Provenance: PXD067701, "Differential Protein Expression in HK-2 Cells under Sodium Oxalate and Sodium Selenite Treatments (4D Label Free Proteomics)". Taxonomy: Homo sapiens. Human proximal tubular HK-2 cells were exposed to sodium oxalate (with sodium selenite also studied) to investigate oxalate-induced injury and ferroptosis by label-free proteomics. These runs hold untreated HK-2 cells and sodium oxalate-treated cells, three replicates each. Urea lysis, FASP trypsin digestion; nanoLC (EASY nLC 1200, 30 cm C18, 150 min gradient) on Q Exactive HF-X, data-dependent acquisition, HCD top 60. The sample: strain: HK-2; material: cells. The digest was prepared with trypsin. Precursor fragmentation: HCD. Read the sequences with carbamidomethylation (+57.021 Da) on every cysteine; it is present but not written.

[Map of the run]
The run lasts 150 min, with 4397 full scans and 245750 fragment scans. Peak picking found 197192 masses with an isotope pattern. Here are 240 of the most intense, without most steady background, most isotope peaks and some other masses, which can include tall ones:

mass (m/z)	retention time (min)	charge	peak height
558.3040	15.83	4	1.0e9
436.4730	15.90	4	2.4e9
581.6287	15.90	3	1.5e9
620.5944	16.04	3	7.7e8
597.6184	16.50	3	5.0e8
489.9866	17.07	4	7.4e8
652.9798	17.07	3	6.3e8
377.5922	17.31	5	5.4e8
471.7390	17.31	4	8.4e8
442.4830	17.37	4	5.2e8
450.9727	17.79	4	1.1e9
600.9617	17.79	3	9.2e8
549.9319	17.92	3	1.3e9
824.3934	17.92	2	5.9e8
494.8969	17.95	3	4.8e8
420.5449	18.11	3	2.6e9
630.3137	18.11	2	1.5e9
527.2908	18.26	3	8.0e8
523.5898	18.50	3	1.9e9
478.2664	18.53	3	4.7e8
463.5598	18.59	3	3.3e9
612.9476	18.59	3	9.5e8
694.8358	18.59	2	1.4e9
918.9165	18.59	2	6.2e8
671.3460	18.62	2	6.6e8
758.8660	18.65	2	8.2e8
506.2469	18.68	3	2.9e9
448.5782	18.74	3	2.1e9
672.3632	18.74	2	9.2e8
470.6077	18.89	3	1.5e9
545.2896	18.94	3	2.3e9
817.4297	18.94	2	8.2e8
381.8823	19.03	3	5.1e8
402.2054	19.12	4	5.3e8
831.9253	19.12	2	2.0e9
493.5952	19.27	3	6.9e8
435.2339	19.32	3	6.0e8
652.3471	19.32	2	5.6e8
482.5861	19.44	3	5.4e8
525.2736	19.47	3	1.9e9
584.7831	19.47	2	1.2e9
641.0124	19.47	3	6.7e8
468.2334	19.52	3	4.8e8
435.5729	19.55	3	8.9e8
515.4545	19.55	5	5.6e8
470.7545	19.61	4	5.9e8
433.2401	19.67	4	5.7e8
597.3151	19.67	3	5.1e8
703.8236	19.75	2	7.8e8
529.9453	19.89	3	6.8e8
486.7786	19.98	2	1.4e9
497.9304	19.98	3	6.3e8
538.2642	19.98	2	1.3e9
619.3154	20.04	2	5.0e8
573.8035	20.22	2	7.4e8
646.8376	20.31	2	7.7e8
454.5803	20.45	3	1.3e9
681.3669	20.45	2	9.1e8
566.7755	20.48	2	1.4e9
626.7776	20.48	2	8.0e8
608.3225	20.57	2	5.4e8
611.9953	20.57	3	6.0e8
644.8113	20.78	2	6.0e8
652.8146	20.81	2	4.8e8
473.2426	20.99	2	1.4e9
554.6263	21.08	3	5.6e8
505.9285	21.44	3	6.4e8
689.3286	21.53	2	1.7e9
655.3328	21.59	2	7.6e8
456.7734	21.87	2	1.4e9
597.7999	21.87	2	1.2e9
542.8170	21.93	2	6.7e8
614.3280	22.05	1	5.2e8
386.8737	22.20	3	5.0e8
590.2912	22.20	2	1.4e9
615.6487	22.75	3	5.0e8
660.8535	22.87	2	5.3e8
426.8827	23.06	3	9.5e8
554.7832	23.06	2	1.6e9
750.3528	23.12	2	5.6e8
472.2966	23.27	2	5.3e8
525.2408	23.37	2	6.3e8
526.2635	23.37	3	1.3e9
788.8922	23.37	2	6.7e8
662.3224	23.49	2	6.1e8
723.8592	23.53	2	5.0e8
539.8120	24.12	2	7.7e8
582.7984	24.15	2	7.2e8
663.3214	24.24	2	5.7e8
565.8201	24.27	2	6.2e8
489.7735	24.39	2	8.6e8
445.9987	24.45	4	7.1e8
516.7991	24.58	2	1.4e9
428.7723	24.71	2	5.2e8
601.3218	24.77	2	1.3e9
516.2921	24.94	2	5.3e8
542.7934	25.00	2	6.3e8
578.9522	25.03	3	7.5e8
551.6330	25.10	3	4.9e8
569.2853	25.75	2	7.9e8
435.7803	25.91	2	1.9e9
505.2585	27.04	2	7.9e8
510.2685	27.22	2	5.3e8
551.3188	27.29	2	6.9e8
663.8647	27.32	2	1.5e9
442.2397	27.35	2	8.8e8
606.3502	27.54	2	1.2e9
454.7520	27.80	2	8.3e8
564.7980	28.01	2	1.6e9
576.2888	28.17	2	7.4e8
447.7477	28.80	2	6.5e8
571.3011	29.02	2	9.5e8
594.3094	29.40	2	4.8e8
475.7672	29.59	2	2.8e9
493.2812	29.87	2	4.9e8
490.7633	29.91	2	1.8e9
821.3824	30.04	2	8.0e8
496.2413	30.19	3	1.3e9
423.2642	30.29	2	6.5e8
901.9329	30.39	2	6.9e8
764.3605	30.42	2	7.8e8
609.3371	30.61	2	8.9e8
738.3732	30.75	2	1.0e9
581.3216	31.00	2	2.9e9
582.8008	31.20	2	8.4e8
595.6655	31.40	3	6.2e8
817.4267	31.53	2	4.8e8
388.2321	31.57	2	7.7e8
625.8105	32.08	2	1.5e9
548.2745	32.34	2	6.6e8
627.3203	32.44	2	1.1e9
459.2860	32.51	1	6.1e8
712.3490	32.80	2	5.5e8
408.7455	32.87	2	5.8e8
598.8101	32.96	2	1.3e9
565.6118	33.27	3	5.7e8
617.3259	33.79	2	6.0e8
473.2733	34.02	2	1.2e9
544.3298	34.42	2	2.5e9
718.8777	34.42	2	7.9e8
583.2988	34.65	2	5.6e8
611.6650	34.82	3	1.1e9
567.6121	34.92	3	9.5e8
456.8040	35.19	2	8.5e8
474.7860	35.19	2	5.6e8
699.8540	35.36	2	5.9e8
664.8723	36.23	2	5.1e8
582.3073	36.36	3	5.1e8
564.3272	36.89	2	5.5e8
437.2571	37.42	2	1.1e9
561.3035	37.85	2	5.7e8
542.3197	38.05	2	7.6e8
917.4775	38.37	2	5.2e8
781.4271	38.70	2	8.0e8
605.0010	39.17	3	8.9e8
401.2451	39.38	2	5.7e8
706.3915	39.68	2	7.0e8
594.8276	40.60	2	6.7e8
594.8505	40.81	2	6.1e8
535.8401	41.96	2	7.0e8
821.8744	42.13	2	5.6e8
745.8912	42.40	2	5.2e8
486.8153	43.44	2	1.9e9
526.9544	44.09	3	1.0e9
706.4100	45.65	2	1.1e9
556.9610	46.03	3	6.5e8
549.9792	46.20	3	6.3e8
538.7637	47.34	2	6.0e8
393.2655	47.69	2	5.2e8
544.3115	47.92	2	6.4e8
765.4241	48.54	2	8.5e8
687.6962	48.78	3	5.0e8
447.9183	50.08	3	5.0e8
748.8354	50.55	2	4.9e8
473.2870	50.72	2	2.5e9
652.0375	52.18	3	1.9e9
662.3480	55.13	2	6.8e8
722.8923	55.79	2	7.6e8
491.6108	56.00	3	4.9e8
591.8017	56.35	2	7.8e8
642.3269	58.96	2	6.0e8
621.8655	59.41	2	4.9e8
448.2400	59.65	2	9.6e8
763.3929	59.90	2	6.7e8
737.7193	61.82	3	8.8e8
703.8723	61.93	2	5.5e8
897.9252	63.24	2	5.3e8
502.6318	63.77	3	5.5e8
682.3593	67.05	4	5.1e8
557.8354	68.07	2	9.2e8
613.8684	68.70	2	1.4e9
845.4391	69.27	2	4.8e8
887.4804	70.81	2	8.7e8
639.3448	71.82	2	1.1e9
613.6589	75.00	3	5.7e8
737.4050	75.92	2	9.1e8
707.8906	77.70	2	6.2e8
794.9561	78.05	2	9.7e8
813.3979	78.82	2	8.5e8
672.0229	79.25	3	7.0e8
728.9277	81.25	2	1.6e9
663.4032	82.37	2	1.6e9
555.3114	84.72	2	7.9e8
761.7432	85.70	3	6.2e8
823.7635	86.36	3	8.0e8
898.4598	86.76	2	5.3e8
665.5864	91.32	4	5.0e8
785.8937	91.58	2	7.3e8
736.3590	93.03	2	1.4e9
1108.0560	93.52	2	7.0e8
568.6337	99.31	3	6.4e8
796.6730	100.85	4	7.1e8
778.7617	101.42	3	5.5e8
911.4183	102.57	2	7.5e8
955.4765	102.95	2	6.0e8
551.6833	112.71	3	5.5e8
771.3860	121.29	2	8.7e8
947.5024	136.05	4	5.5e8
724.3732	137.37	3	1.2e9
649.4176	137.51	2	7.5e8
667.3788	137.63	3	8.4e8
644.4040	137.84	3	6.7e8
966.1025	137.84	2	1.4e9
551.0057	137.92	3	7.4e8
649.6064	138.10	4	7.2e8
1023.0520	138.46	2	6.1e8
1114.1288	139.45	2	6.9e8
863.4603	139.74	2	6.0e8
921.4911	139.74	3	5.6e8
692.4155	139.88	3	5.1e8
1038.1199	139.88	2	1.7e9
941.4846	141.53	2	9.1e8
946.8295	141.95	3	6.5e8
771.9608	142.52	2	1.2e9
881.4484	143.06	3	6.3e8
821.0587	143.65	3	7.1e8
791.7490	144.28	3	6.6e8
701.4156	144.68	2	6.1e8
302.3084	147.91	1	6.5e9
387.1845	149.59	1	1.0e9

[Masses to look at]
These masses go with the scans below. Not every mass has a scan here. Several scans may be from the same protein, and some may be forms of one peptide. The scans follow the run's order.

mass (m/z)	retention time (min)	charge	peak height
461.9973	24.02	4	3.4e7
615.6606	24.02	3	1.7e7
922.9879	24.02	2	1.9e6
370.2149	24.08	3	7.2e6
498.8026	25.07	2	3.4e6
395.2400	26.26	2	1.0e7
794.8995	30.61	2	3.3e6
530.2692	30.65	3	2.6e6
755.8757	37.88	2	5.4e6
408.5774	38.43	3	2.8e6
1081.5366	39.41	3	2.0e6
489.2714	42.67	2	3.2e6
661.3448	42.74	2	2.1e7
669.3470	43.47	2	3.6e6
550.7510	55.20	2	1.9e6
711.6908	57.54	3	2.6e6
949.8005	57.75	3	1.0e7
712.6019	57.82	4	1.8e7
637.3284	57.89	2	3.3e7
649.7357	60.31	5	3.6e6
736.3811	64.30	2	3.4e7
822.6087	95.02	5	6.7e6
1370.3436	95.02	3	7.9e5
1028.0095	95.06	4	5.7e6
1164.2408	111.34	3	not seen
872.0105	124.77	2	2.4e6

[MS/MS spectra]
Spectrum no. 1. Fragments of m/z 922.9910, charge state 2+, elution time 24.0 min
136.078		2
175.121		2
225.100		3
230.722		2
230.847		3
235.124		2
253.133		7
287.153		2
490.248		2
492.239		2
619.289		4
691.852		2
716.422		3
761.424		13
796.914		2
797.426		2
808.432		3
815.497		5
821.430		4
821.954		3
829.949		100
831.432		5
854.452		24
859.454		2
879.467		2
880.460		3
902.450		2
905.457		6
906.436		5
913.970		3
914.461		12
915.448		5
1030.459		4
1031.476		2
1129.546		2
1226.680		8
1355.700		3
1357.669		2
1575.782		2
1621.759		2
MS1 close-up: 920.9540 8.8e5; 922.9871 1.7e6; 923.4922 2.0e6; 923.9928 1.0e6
Proposed sequence: ADFREPNAEVPRPIPH [0.90]
From: OCIA domain-containing protein 1 (OCIAD1, Q9NX40)
Interpreted peaks:
m/z 253.133: y2
m/z 490.248: b4
m/z 619.289: b5
m/z 691.852: b12²⁺
m/z 716.422: y6
m/z 796.914: b14²⁺
m/z 815.497: y7
m/z 821.430: y14-NH3²⁺
m/z 829.949: y14²⁺
m/z 913.970: precursor-H2O²⁺
m/z 914.461: precursor-NH3²⁺
m/z 1030.459: b9
m/z 1129.546: b10
m/z 1226.680: y11
m/z 1355.700: y12
m/z 1575.782: b14-NH3

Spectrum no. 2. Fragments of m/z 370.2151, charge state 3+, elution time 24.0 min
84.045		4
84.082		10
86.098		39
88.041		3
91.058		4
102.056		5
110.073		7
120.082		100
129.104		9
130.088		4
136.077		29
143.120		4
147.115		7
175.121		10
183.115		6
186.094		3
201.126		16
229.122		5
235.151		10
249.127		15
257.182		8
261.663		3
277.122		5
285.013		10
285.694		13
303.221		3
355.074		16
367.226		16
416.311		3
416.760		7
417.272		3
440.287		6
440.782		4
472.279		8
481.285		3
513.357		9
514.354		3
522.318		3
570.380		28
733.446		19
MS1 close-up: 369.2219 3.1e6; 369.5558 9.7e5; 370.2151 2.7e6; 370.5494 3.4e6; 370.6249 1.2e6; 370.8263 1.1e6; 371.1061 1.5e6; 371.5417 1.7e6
Proposed sequence: FEVYGPIKR [0.99]
From: U1 small nuclear ribonucleoprotein 70 kDa (SNRNP70, P08621)
Interpreted peaks:
m/z 84.045: imm E-H2O
m/z 84.082: imm K-NH3
m/z 86.098: imm L/I
m/z 102.056: imm E
m/z 120.082: imm F
m/z 136.077: imm Y
m/z 175.121: y1
m/z 201.126: internal EV-CO
m/z 229.122: internal EV
m/z 249.127: a2
m/z 257.182: y4²⁺
m/z 277.122: b2
m/z 285.694: y5²⁺
m/z 303.221: y2
m/z 367.226: y6²⁺
m/z 416.760: y7²⁺
m/z 472.279: y8-H2O²⁺
m/z 481.285: y8²⁺
m/z 513.357: y4
m/z 570.380: y5
m/z 733.446: y6

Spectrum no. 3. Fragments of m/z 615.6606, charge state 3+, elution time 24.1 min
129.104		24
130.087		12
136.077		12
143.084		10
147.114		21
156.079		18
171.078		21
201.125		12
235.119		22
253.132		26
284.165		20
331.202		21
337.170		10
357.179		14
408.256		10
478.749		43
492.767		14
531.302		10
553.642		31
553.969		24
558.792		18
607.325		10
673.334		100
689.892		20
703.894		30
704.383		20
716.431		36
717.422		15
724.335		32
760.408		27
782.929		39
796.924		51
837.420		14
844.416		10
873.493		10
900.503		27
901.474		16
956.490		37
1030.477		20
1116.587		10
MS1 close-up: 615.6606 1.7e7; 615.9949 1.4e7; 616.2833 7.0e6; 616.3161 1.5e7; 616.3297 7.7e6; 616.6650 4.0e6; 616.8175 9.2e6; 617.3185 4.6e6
The same neutral mass as scan 1, in a different charge state and at about the same time. The peaks in common include that scan's b9, b14²⁺, y2 and y6.
Proposed sequence: ADFREPNAEVPRPIPH [0.90]
From: OCIA domain-containing protein 1 (OCIAD1, Q9NX40)
Interpreted peaks:
m/z 156.079: y1
m/z 253.132: y2
m/z 408.256: y7²⁺
m/z 553.642: y14³⁺
m/z 716.431: y6
m/z 796.924: b14²⁺
m/z 1030.477: b9

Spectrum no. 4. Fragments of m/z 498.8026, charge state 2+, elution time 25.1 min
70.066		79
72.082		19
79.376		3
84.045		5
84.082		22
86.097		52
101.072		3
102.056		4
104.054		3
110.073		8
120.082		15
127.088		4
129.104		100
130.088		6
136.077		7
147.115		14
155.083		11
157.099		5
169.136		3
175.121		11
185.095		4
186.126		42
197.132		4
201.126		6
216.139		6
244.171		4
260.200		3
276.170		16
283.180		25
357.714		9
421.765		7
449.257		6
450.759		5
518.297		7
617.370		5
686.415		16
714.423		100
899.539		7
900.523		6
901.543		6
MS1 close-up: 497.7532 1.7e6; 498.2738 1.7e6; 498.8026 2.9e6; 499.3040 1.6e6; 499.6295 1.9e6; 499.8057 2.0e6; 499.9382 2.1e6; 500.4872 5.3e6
Proposed sequence: PGKPVLETR [0.95]; alternatively PGKPGVKGEK [0.05]
From: NFU1 iron-sulfur cluster scaffold homolog, mitochondrial (NFU1, Q9UMS0)
Interpreted peaks for the leading candidate:
m/z 70.066: imm P
m/z 72.082: imm V
m/z 84.045: imm E-H2O
m/z 84.082: imm K-NH3
m/z 86.097: imm L/I
m/z 102.056: imm E
m/z 127.088: a2
m/z 155.083: b2
m/z 169.136: internal PV-CO
m/z 175.121: y1
m/z 186.126: internal GK
m/z 197.132: internal PV
m/z 276.170: y2
m/z 283.180: b3
m/z 357.714: y6²⁺
m/z 421.765: y7²⁺
m/z 518.297: y4
m/z 617.370: y5
m/z 714.423: y6
m/z 899.539: y8

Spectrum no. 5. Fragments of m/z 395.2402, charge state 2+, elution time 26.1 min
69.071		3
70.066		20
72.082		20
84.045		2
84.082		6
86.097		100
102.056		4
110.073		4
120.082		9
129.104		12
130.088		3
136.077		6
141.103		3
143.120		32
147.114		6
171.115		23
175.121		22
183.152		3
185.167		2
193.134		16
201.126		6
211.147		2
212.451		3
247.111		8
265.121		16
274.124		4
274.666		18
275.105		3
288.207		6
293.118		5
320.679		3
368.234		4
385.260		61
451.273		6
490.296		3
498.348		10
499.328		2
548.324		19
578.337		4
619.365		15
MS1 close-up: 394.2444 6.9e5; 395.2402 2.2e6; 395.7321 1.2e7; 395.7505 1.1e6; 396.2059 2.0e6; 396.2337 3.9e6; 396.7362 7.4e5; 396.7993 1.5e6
Proposed sequence: GIAPYIR [0.98]
From: U1 small nuclear ribonucleoprotein 70 kDa (SNRNP70, P08621)
Interpreted peaks:
m/z 70.066: imm P
m/z 86.097: imm L/I
m/z 136.077: imm Y
m/z 143.120: a2
m/z 171.115: b2
m/z 175.121: y1
m/z 274.666: y4²⁺
m/z 288.207: y2
m/z 451.273: y3
m/z 548.324: y4
m/z 619.365: y5

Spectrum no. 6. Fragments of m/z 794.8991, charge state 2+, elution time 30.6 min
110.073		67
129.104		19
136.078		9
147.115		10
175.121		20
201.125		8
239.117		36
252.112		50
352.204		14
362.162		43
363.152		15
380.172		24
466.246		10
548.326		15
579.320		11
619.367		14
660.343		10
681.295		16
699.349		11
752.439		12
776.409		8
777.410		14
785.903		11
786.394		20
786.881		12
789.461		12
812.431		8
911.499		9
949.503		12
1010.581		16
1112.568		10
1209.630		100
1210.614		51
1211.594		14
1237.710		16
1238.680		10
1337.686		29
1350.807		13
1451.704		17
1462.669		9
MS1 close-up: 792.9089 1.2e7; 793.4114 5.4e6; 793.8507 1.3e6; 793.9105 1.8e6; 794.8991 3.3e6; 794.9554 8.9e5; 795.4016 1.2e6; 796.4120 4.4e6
Against scan 5, this peptide measures about 799.32 Da heavier. The peaks in common include scan 5's y1, y4 and y5.
Proposed sequence: HNQPYCGIAPYIR [0.99]
From: U1 small nuclear ribonucleoprotein 70 kDa (SNRNP70, P08621)
Interpreted peaks:
m/z 110.073: imm H
m/z 136.078: imm Y
m/z 175.121: y1
m/z 252.112: b2
m/z 362.162: b3-H2O
m/z 380.172: b3
m/z 548.326: y4
m/z 619.367: y5
m/z 786.394: precursor-NH3²⁺
m/z 789.461: y7
m/z 949.503: y8
m/z 1112.568: y9
m/z 1209.630: y10
m/z 1337.686: y11

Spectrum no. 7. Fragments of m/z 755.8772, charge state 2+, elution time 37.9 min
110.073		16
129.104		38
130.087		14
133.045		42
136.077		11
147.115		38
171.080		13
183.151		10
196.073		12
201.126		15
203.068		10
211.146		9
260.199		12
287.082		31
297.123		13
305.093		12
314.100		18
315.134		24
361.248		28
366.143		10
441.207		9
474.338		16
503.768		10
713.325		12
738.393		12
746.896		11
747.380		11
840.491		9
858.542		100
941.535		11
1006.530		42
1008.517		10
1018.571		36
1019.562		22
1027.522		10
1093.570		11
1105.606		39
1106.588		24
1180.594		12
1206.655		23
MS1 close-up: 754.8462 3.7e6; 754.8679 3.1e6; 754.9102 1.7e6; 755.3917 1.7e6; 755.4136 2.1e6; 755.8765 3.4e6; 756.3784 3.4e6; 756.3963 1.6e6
Proposed sequence: GSCTSCPSSIITLK [0.99]
From: NFU1 iron-sulfur cluster scaffold homolog, mitochondrial (NFU1, Q9UMS0)
Interpreted peaks:
m/z 129.104: y1-H2O
m/z 130.087: y1-NH3
m/z 133.045: imm C(cam)
m/z 147.115: y1
m/z 201.126: internal SI
m/z 260.199: y2
m/z 287.082: b3-H2O
m/z 305.093: b3
m/z 361.248: y3
m/z 474.338: y4
m/z 858.542: y8
m/z 1018.571: y9
m/z 1105.606: y10
m/z 1206.655: y11

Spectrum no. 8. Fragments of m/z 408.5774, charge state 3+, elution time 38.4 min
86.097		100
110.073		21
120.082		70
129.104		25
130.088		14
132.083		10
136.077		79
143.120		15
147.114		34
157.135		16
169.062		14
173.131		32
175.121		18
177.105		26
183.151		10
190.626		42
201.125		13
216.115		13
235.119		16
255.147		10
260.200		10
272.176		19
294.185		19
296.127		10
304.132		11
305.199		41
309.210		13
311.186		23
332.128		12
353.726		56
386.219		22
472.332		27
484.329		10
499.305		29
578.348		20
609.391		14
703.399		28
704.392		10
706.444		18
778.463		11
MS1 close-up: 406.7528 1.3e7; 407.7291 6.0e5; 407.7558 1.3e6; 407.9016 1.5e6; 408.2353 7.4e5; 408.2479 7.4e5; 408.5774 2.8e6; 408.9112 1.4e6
Proposed sequence: GRPPLGFLNPR [0.99]
From: Tripeptidyl-peptidase 1 (TPP1, O14773)
Interpreted peaks:
m/z 86.097: imm L/I
m/z 120.082: imm F
m/z 175.121: y1
m/z 255.147: y2-NH3
m/z 272.176: y2
m/z 311.186: b3
m/z 386.219: y3
m/z 499.305: y4
m/z 578.348: b6
m/z 703.399: y6

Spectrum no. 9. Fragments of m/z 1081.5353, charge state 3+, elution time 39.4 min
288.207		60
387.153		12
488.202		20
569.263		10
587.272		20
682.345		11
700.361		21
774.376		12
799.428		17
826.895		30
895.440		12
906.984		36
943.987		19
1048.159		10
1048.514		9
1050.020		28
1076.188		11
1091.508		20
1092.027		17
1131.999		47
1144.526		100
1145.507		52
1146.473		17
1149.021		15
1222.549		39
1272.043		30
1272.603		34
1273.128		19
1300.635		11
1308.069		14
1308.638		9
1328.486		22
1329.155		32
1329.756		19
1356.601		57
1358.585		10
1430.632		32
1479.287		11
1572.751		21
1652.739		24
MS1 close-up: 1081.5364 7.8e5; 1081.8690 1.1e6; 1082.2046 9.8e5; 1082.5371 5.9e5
Proposed sequence: TPSSDVLVFDYTKHPAKPDPSGECNPDLR [0.90]
From: Histone-binding protein RBBP7 (RBBP7, Q16576)
Interpreted peaks:
m/z 288.207: y2
m/z 387.153: internal PSSD
m/z 488.202: b5
m/z 569.263: b6-H2O
m/z 587.272: b6
m/z 682.345: b7-H2O
m/z 700.361: b7
m/z 774.376: y6
m/z 799.428: b8
m/z 826.895: y15²⁺
m/z 895.440: y16²⁺
m/z 943.987: b17²⁺
m/z 1050.020: b19²⁺
m/z 1091.508: y19²⁺
m/z 1144.526: y10
m/z 1149.021: y20²⁺
m/z 1222.549: y21²⁺
m/z 1356.601: y12
m/z 1572.751: b14-H2O
m/z 1652.739: y15

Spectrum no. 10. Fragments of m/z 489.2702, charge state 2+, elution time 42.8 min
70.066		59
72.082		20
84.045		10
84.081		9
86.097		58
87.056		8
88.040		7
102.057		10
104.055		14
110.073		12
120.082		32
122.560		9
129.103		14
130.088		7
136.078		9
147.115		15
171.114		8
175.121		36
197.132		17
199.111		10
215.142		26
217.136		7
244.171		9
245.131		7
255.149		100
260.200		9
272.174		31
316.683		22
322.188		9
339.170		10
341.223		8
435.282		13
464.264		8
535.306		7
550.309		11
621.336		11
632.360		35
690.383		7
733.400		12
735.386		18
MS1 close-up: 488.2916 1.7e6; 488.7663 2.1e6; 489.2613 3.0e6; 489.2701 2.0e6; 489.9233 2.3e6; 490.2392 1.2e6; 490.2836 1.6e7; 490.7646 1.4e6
Proposed sequence: FPTPAAAFR [0.99]
From: NFU1 iron-sulfur cluster scaffold homolog, mitochondrial (NFU1, Q9UMS0)
Interpreted peaks:
m/z 70.066: imm P
m/z 120.082: imm F
m/z 175.121: y1
m/z 217.136: a2
m/z 245.131: b2
m/z 316.683: y6²⁺
m/z 322.188: y2
m/z 464.264: y4
m/z 535.306: y5
m/z 632.360: y6
m/z 733.400: y7

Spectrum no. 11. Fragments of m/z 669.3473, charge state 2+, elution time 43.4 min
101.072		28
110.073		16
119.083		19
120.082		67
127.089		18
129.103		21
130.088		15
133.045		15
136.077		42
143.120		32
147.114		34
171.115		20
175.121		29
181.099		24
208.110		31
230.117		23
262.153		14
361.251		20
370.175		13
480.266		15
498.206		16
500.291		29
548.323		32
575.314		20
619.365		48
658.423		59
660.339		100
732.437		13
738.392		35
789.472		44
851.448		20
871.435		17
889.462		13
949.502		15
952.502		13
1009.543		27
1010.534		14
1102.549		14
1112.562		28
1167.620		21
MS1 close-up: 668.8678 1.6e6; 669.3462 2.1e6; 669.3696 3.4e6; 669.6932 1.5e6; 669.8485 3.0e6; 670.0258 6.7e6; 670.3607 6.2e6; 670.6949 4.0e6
Compared with scan 6, the neutral mass is about 251.10 Da lighter. Recurring here: that scan's y1, y4, y5, y7, y8 and y9.
Proposed sequence: QPYCGIAPYIR [0.99]
From: U1 small nuclear ribonucleoprotein 70 kDa (SNRNP70, P08621)
Interpreted peaks:
m/z 101.072: a1
m/z 133.045: imm C(cam)
m/z 136.077: imm Y
m/z 175.121: y1
m/z 208.110: b2-H2O
m/z 548.323: y4
m/z 619.365: y5
m/z 660.339: precursor-H2O²⁺
m/z 732.437: y6
m/z 789.472: y7
m/z 949.502: y8
m/z 1112.562: y9

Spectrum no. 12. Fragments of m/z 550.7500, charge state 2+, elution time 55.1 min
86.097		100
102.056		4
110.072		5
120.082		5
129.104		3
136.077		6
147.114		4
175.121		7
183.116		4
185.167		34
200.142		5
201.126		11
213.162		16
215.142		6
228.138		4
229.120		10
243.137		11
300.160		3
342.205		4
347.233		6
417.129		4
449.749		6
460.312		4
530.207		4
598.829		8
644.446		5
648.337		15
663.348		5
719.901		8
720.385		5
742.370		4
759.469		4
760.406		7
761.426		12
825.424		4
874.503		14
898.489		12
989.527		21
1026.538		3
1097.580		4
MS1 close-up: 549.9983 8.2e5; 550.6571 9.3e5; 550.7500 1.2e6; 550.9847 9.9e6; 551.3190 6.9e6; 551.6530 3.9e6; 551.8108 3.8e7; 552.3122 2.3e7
Proposed sequence: NDESFWFR [0.35]; alternatively none of these [0.65]
From: OCIA domain-containing protein 1 (OCIAD1, Q9NX40), if the peptide is right
Interpreted peaks:
m/z 102.056: imm E
m/z 120.082: imm F
m/z 175.121: y1
m/z 742.370: y5

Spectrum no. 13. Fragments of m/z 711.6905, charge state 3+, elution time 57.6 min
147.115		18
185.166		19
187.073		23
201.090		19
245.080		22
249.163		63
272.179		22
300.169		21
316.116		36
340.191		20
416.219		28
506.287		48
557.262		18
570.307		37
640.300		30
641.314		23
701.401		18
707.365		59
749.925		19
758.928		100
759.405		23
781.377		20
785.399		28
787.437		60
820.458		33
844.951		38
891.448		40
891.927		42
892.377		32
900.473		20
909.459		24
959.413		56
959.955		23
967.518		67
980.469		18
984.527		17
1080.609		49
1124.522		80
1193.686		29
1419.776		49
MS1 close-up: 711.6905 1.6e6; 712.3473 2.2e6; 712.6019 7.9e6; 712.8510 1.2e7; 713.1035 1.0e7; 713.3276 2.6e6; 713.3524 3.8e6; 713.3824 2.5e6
Proposed sequence: EDAEDGPPELLFIHGGHTAK [0.99]
From: Histone-binding protein RBBP7 (RBBP7, Q16576) (or a close relative)
Interpreted peaks:
m/z 147.115: y1
m/z 187.073: internal DA
m/z 201.090: internal AE
m/z 245.080: b2
m/z 316.116: b3
m/z 340.191: internal PEL
m/z 570.307: y6
m/z 701.401: y13-H2O²⁺
m/z 707.365: y7
m/z 749.925: y14-H2O²⁺
m/z 758.928: y14²⁺
m/z 787.437: y15²⁺
m/z 820.458: y8
m/z 844.951: y16²⁺
m/z 900.473: y17-H2O²⁺
m/z 909.459: y17²⁺
m/z 967.518: y9
m/z 1080.609: y10
m/z 1193.686: y11
m/z 1419.776: y13

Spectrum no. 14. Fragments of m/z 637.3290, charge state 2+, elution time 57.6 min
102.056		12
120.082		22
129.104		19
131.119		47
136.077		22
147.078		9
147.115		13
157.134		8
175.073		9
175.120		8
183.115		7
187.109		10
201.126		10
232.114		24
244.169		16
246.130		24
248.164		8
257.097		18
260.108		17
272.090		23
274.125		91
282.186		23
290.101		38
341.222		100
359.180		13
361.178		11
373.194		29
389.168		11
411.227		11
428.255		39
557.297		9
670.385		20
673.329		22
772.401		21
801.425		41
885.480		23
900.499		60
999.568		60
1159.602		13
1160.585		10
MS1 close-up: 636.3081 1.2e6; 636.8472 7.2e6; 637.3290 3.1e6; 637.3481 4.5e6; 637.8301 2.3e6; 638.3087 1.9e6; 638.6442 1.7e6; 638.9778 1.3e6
Proposed sequence: SSDVLVFDYTK [0.99]
From: Histone-binding protein RBBP7 (RBBP7, Q16576) (or a close relative)
Interpreted peaks:
m/z 120.082: imm F
m/z 129.104: y1-H2O
m/z 136.077: imm Y
m/z 147.078: a2
m/z 147.115: y1
m/z 175.073: b2
m/z 248.164: y2
m/z 272.090: b3-H2O
m/z 290.101: b3
m/z 361.178: a4
m/z 389.168: b4
m/z 411.227: y3
m/z 673.329: y5
m/z 772.401: y6
m/z 885.480: y7

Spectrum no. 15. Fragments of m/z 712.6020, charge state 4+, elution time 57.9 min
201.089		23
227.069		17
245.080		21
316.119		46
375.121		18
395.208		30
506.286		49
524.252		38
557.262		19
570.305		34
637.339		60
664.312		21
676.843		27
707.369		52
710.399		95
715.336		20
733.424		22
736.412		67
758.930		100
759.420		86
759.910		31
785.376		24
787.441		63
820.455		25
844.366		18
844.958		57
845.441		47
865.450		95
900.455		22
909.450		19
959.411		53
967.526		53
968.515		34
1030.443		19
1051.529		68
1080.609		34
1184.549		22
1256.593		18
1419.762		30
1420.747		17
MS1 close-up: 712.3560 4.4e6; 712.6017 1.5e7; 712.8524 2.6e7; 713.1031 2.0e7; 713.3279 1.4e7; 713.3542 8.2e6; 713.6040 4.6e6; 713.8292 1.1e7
Against scan 13, this peptide measures about 714.33 Da heavier. Recurring here: scan 13's y6, y7, y8, y9, y10, y14²⁺, y15²⁺ and y16²⁺. Moved by the same mass: that scan's b2 to 959.411 (b9 here), b3 to 1030.443 (b10 here).
Proposed sequence: IGEEQSAEDAEDGPPELLFIHGGHTAK [0.99]
From: Histone-binding protein RBBP7 (RBBP7, Q16576)
Interpreted peaks:
m/z 201.089: internal AE
m/z 227.069: internal ED-H2O
m/z 245.080: internal ED
m/z 316.119: internal GEE
m/z 506.286: y14³⁺
m/z 557.262: b5
m/z 570.305: y6
m/z 707.369: y7
m/z 710.399: y13²⁺
m/z 715.336: b7
m/z 758.930: y14²⁺
m/z 787.441: y15²⁺
m/z 820.455: y8
m/z 844.366: b8
m/z 844.958: y16²⁺
m/z 900.455: y17-H2O²⁺
m/z 959.411: b9
m/z 967.526: y9
m/z 1030.443: b10
m/z 1080.609: y10
m/z 1256.593: b24-NH3²⁺
Likely interfering peptide: DDGSWEVIEGYR, charge 2, m/z 713.33; its peaks: b4 375.121, y3 395.208, y4 524.252, y5 637.339, y6 736.412, y7 865.450, y8 1051.529

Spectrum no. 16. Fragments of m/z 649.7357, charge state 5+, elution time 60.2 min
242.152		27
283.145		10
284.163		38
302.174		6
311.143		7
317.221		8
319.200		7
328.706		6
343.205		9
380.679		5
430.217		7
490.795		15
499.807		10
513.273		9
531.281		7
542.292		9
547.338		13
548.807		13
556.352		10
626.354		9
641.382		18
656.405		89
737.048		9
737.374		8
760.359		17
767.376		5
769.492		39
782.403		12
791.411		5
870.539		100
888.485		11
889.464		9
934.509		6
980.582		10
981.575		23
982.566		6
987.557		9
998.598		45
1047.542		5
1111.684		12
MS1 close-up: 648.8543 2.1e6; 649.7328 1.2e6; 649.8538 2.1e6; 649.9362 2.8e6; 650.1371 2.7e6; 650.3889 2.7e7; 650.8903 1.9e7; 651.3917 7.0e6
Proposed sequence: ADFREPNAEVPRPIPHIGPDYIPTEEER [0.60]; alternatively none of these [0.40]
From: OCIA domain-containing protein 1 (OCIAD1, Q9NX40), if the peptide is right
Interpreted peaks:
m/z 380.679: y6²⁺
m/z 737.048: b20³⁺
m/z 760.359: y6
m/z 791.411: b21³⁺
m/z 1047.542: b19²⁺
Likely interfering peptide: STLQTLPEIVAK, charge 2, m/z 650.39; its peaks: b3 302.174, y3 317.221, b5 531.281, y6 656.405, y7 769.492, y8 870.539, y9 998.598, y10 1111.684

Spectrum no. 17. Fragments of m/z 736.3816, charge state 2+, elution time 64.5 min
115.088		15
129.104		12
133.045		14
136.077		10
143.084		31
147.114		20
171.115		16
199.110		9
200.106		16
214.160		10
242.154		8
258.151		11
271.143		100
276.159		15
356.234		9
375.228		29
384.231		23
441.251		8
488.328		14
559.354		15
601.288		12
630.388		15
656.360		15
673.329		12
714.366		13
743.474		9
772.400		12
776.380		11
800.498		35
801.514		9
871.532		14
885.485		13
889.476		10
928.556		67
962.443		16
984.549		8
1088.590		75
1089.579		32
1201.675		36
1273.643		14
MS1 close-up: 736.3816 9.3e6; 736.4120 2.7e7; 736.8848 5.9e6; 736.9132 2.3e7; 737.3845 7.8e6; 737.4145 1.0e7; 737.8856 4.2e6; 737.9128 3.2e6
Compared with scan 14, this peptide measures about 198.11 Da heavier. The peaks in common include scan 14's y1, y5, y6 and y7.
Proposed sequence: TPSSDVLVFDYTK [0.90]
From: Histone-binding protein RBBP7 (RBBP7, Q16576) (or a close relative)
Interpreted peaks:
m/z 129.104: y1-H2O
m/z 136.077: imm Y
m/z 147.114: y1
m/z 171.115: a2
m/z 199.110: b2
m/z 258.151: a3
m/z 673.329: y5
m/z 772.400: y6
m/z 885.485: y7
m/z 984.549: y8
m/z 1273.643: y11

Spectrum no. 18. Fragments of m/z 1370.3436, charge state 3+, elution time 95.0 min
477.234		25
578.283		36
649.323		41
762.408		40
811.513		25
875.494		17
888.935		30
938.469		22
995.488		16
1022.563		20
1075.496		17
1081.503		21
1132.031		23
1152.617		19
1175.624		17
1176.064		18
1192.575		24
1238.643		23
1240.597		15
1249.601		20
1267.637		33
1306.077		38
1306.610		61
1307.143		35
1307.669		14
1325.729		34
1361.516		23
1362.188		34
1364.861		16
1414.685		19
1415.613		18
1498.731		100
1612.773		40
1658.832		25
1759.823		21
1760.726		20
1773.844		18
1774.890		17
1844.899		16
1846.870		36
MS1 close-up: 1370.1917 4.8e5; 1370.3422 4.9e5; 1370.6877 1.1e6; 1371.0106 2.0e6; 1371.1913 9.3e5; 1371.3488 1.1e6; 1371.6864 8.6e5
Proposed sequence: SNTTSKPSHLVDAHTAEVNCLSFNPYSEFILATGSADK [0.90]
From: Histone-binding protein RBBP7 (RBBP7, Q16576)
Interpreted peaks:
m/z 477.234: y5
m/z 578.283: y6
m/z 649.323: y7
m/z 762.408: y8
m/z 875.494: y9
m/z 888.935: b17²⁺
m/z 938.469: b18²⁺
m/z 995.488: b19²⁺
m/z 1022.563: y10
m/z 1075.496: b20²⁺
m/z 1132.031: b21²⁺
m/z 1152.617: b11
m/z 1238.643: y12
m/z 1240.597: b23-NH3²⁺
m/z 1249.601: b12-H2O
m/z 1267.637: b12
m/z 1498.731: y14
m/z 1612.773: y15
m/z 1759.823: y16
m/z 1844.899: y34-NH3²⁺
m/z 1846.870: y17

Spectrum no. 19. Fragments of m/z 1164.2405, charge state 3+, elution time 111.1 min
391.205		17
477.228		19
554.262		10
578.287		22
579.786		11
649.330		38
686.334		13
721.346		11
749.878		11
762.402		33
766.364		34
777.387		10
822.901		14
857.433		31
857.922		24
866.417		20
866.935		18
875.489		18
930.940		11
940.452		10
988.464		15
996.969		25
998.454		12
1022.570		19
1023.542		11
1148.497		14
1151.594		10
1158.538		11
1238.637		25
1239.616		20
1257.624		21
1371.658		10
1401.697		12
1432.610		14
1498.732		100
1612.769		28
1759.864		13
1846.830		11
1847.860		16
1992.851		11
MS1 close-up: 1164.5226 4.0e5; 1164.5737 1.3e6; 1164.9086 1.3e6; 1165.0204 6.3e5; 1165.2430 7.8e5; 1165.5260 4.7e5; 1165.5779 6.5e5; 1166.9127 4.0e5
Against scan 18, this peptide measures about 618.31 Da lighter. The peaks in common include scan 18's y5, y6, y8, y9, y10, y12, y14 and y15. Moved by the same mass, divided by the ion's charge: that scan's b12 to 649.330 (b6 here), b17²⁺ to 579.786 (b11²⁺ here), b19²⁺ to 686.334 (b13²⁺ here).
Proposed sequence: PSHLVDAHTAEVNCLSFNPYSEFILATGSADK [0.99]
From: Histone-binding protein RBBP7 (RBBP7, Q16576)
Interpreted peaks:
m/z 477.228: y5
m/z 578.287: y6
m/z 579.786: b11²⁺
m/z 649.330: b6
m/z 686.334: b13²⁺
m/z 749.878: y14²⁺
m/z 762.402: y8
m/z 766.364: b14²⁺
m/z 822.901: b15²⁺
m/z 857.433: b8
m/z 866.417: b16²⁺
m/z 875.489: y9
m/z 930.940: b17-H2O²⁺
m/z 940.452: b9-H2O
m/z 988.464: b18-NH3²⁺
m/z 996.969: b18²⁺
m/z 1022.570: y10
m/z 1151.594: y11
m/z 1158.538: b11
m/z 1238.637: y12
m/z 1239.616: b12-H2O
m/z 1257.624: b12
m/z 1371.658: b13
m/z 1401.697: y13
m/z 1498.732: y14
m/z 1612.769: y15
m/z 1759.864: y16

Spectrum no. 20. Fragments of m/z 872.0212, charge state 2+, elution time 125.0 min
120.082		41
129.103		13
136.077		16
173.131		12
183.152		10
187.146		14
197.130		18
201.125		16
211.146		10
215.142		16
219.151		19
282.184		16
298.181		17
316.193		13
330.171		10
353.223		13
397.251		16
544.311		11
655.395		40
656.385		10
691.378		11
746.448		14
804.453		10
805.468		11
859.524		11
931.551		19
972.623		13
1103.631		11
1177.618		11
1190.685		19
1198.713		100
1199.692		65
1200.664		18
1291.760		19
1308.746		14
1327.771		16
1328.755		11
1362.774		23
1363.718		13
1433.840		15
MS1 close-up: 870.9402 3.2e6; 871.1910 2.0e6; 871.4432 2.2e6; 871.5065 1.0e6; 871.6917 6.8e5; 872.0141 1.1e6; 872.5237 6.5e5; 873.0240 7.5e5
Proposed sequence: VPLAATSMLITQGLISK [0.90]
From: OCIA domain-containing protein 1 (OCIAD1, Q9NX40)
Interpreted peaks:
m/z 129.103: y1-H2O
m/z 197.130: b2
m/z 746.448: y7
m/z 859.524: y8
m/z 972.623: y9
m/z 1103.631: y10
m/z 1190.685: y11
m/z 1291.760: y12
m/z 1362.774: y13
m/z 1433.840: y14

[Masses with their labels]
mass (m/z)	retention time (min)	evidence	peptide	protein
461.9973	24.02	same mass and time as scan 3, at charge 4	ADFREPNAEVPRPIPH	OCIAD1
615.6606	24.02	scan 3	ADFREPNAEVPRPIPH	OCIAD1
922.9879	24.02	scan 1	ADFREPNAEVPRPIPH	OCIAD1
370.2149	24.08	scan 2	FEVYGPIKR	SNRNP70
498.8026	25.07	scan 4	PGKPVLETR	NFU1
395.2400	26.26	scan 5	GIAPYIR	SNRNP70
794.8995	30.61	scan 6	HNQPYCGIAPYIR	SNRNP70
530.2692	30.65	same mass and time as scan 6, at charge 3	HNQPYCGIAPYIR	SNRNP70
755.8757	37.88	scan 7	GSCTSCPSSIITLK	NFU1
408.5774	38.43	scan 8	GRPPLGFLNPR	TPP1
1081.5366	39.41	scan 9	TPSSDVLVFDYTKHPAKPDPSGECNPDLR	RBBP7
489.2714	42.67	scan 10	FPTPAAAFR	NFU1
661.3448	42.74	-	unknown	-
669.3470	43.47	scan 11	QPYCGIAPYIR	SNRNP70
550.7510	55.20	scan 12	NDESFWFR (only a guess)	OCIAD1, if the peptide is right
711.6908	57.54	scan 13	EDAEDGPPELLFIHGGHTAK	RBBP7 (or a close relative)
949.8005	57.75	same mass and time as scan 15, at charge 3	IGEEQSAEDAEDGPPELLFIHGGHTAK	RBBP7
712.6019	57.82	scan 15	IGEEQSAEDAEDGPPELLFIHGGHTAK	RBBP7
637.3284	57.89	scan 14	SSDVLVFDYTK	RBBP7 (or a close relative)
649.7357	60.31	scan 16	ADFREPNAEVPRPIPHIGPDYIPTEEER (uncertain)	OCIAD1, if the peptide is right
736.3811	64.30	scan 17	TPSSDVLVFDYTK	RBBP7 (or a close relative)
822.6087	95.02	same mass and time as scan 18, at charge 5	SNTTSKPSHLVDAHTAEVNCLSFNPYSEFILATGSADK	RBBP7
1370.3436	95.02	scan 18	SNTTSKPSHLVDAHTAEVNCLSFNPYSEFILATGSADK	RBBP7
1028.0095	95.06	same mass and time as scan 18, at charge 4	SNTTSKPSHLVDAHTAEVNCLSFNPYSEFILATGSADK	RBBP7
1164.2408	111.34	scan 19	PSHLVDAHTAEVNCLSFNPYSEFILATGSADK	RBBP7
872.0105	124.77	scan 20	VPLAATSMLITQGLISK	OCIAD1

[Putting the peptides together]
- Scans 1, 3 and 20: 2 peptides of OCIA domain-containing protein 1 (OCIAD1, Q9NX40). These scans cover residues 5-20 and 48-64 of its 245 residues. Scans 12 and 16 may belong here too.
- Scans 2, 5, 6 and 11: 4 peptides of U1 small nuclear ribonucleoprotein 70 kDa (SNRNP70, P08621). These scans cover residues 34-46 and 123-131 of its 437 residues.
- Scans 4, 7 and 10: 3 peptides of NFU1 iron-sulfur cluster scaffold homolog, mitochondrial (NFU1, Q9UMS0). These scans cover residues 76-84, 88-96 and 208-221 of its 254 residues.
- Scans 9, 13, 14, 15, 17, 18 and 19: 7 peptides of Histone-binding protein RBBP7 (RBBP7, Q16576). These scans cover residues 143-171, 258-295 and 349-375 of its 425 residues. 3 of the peptides could also come from a close relative.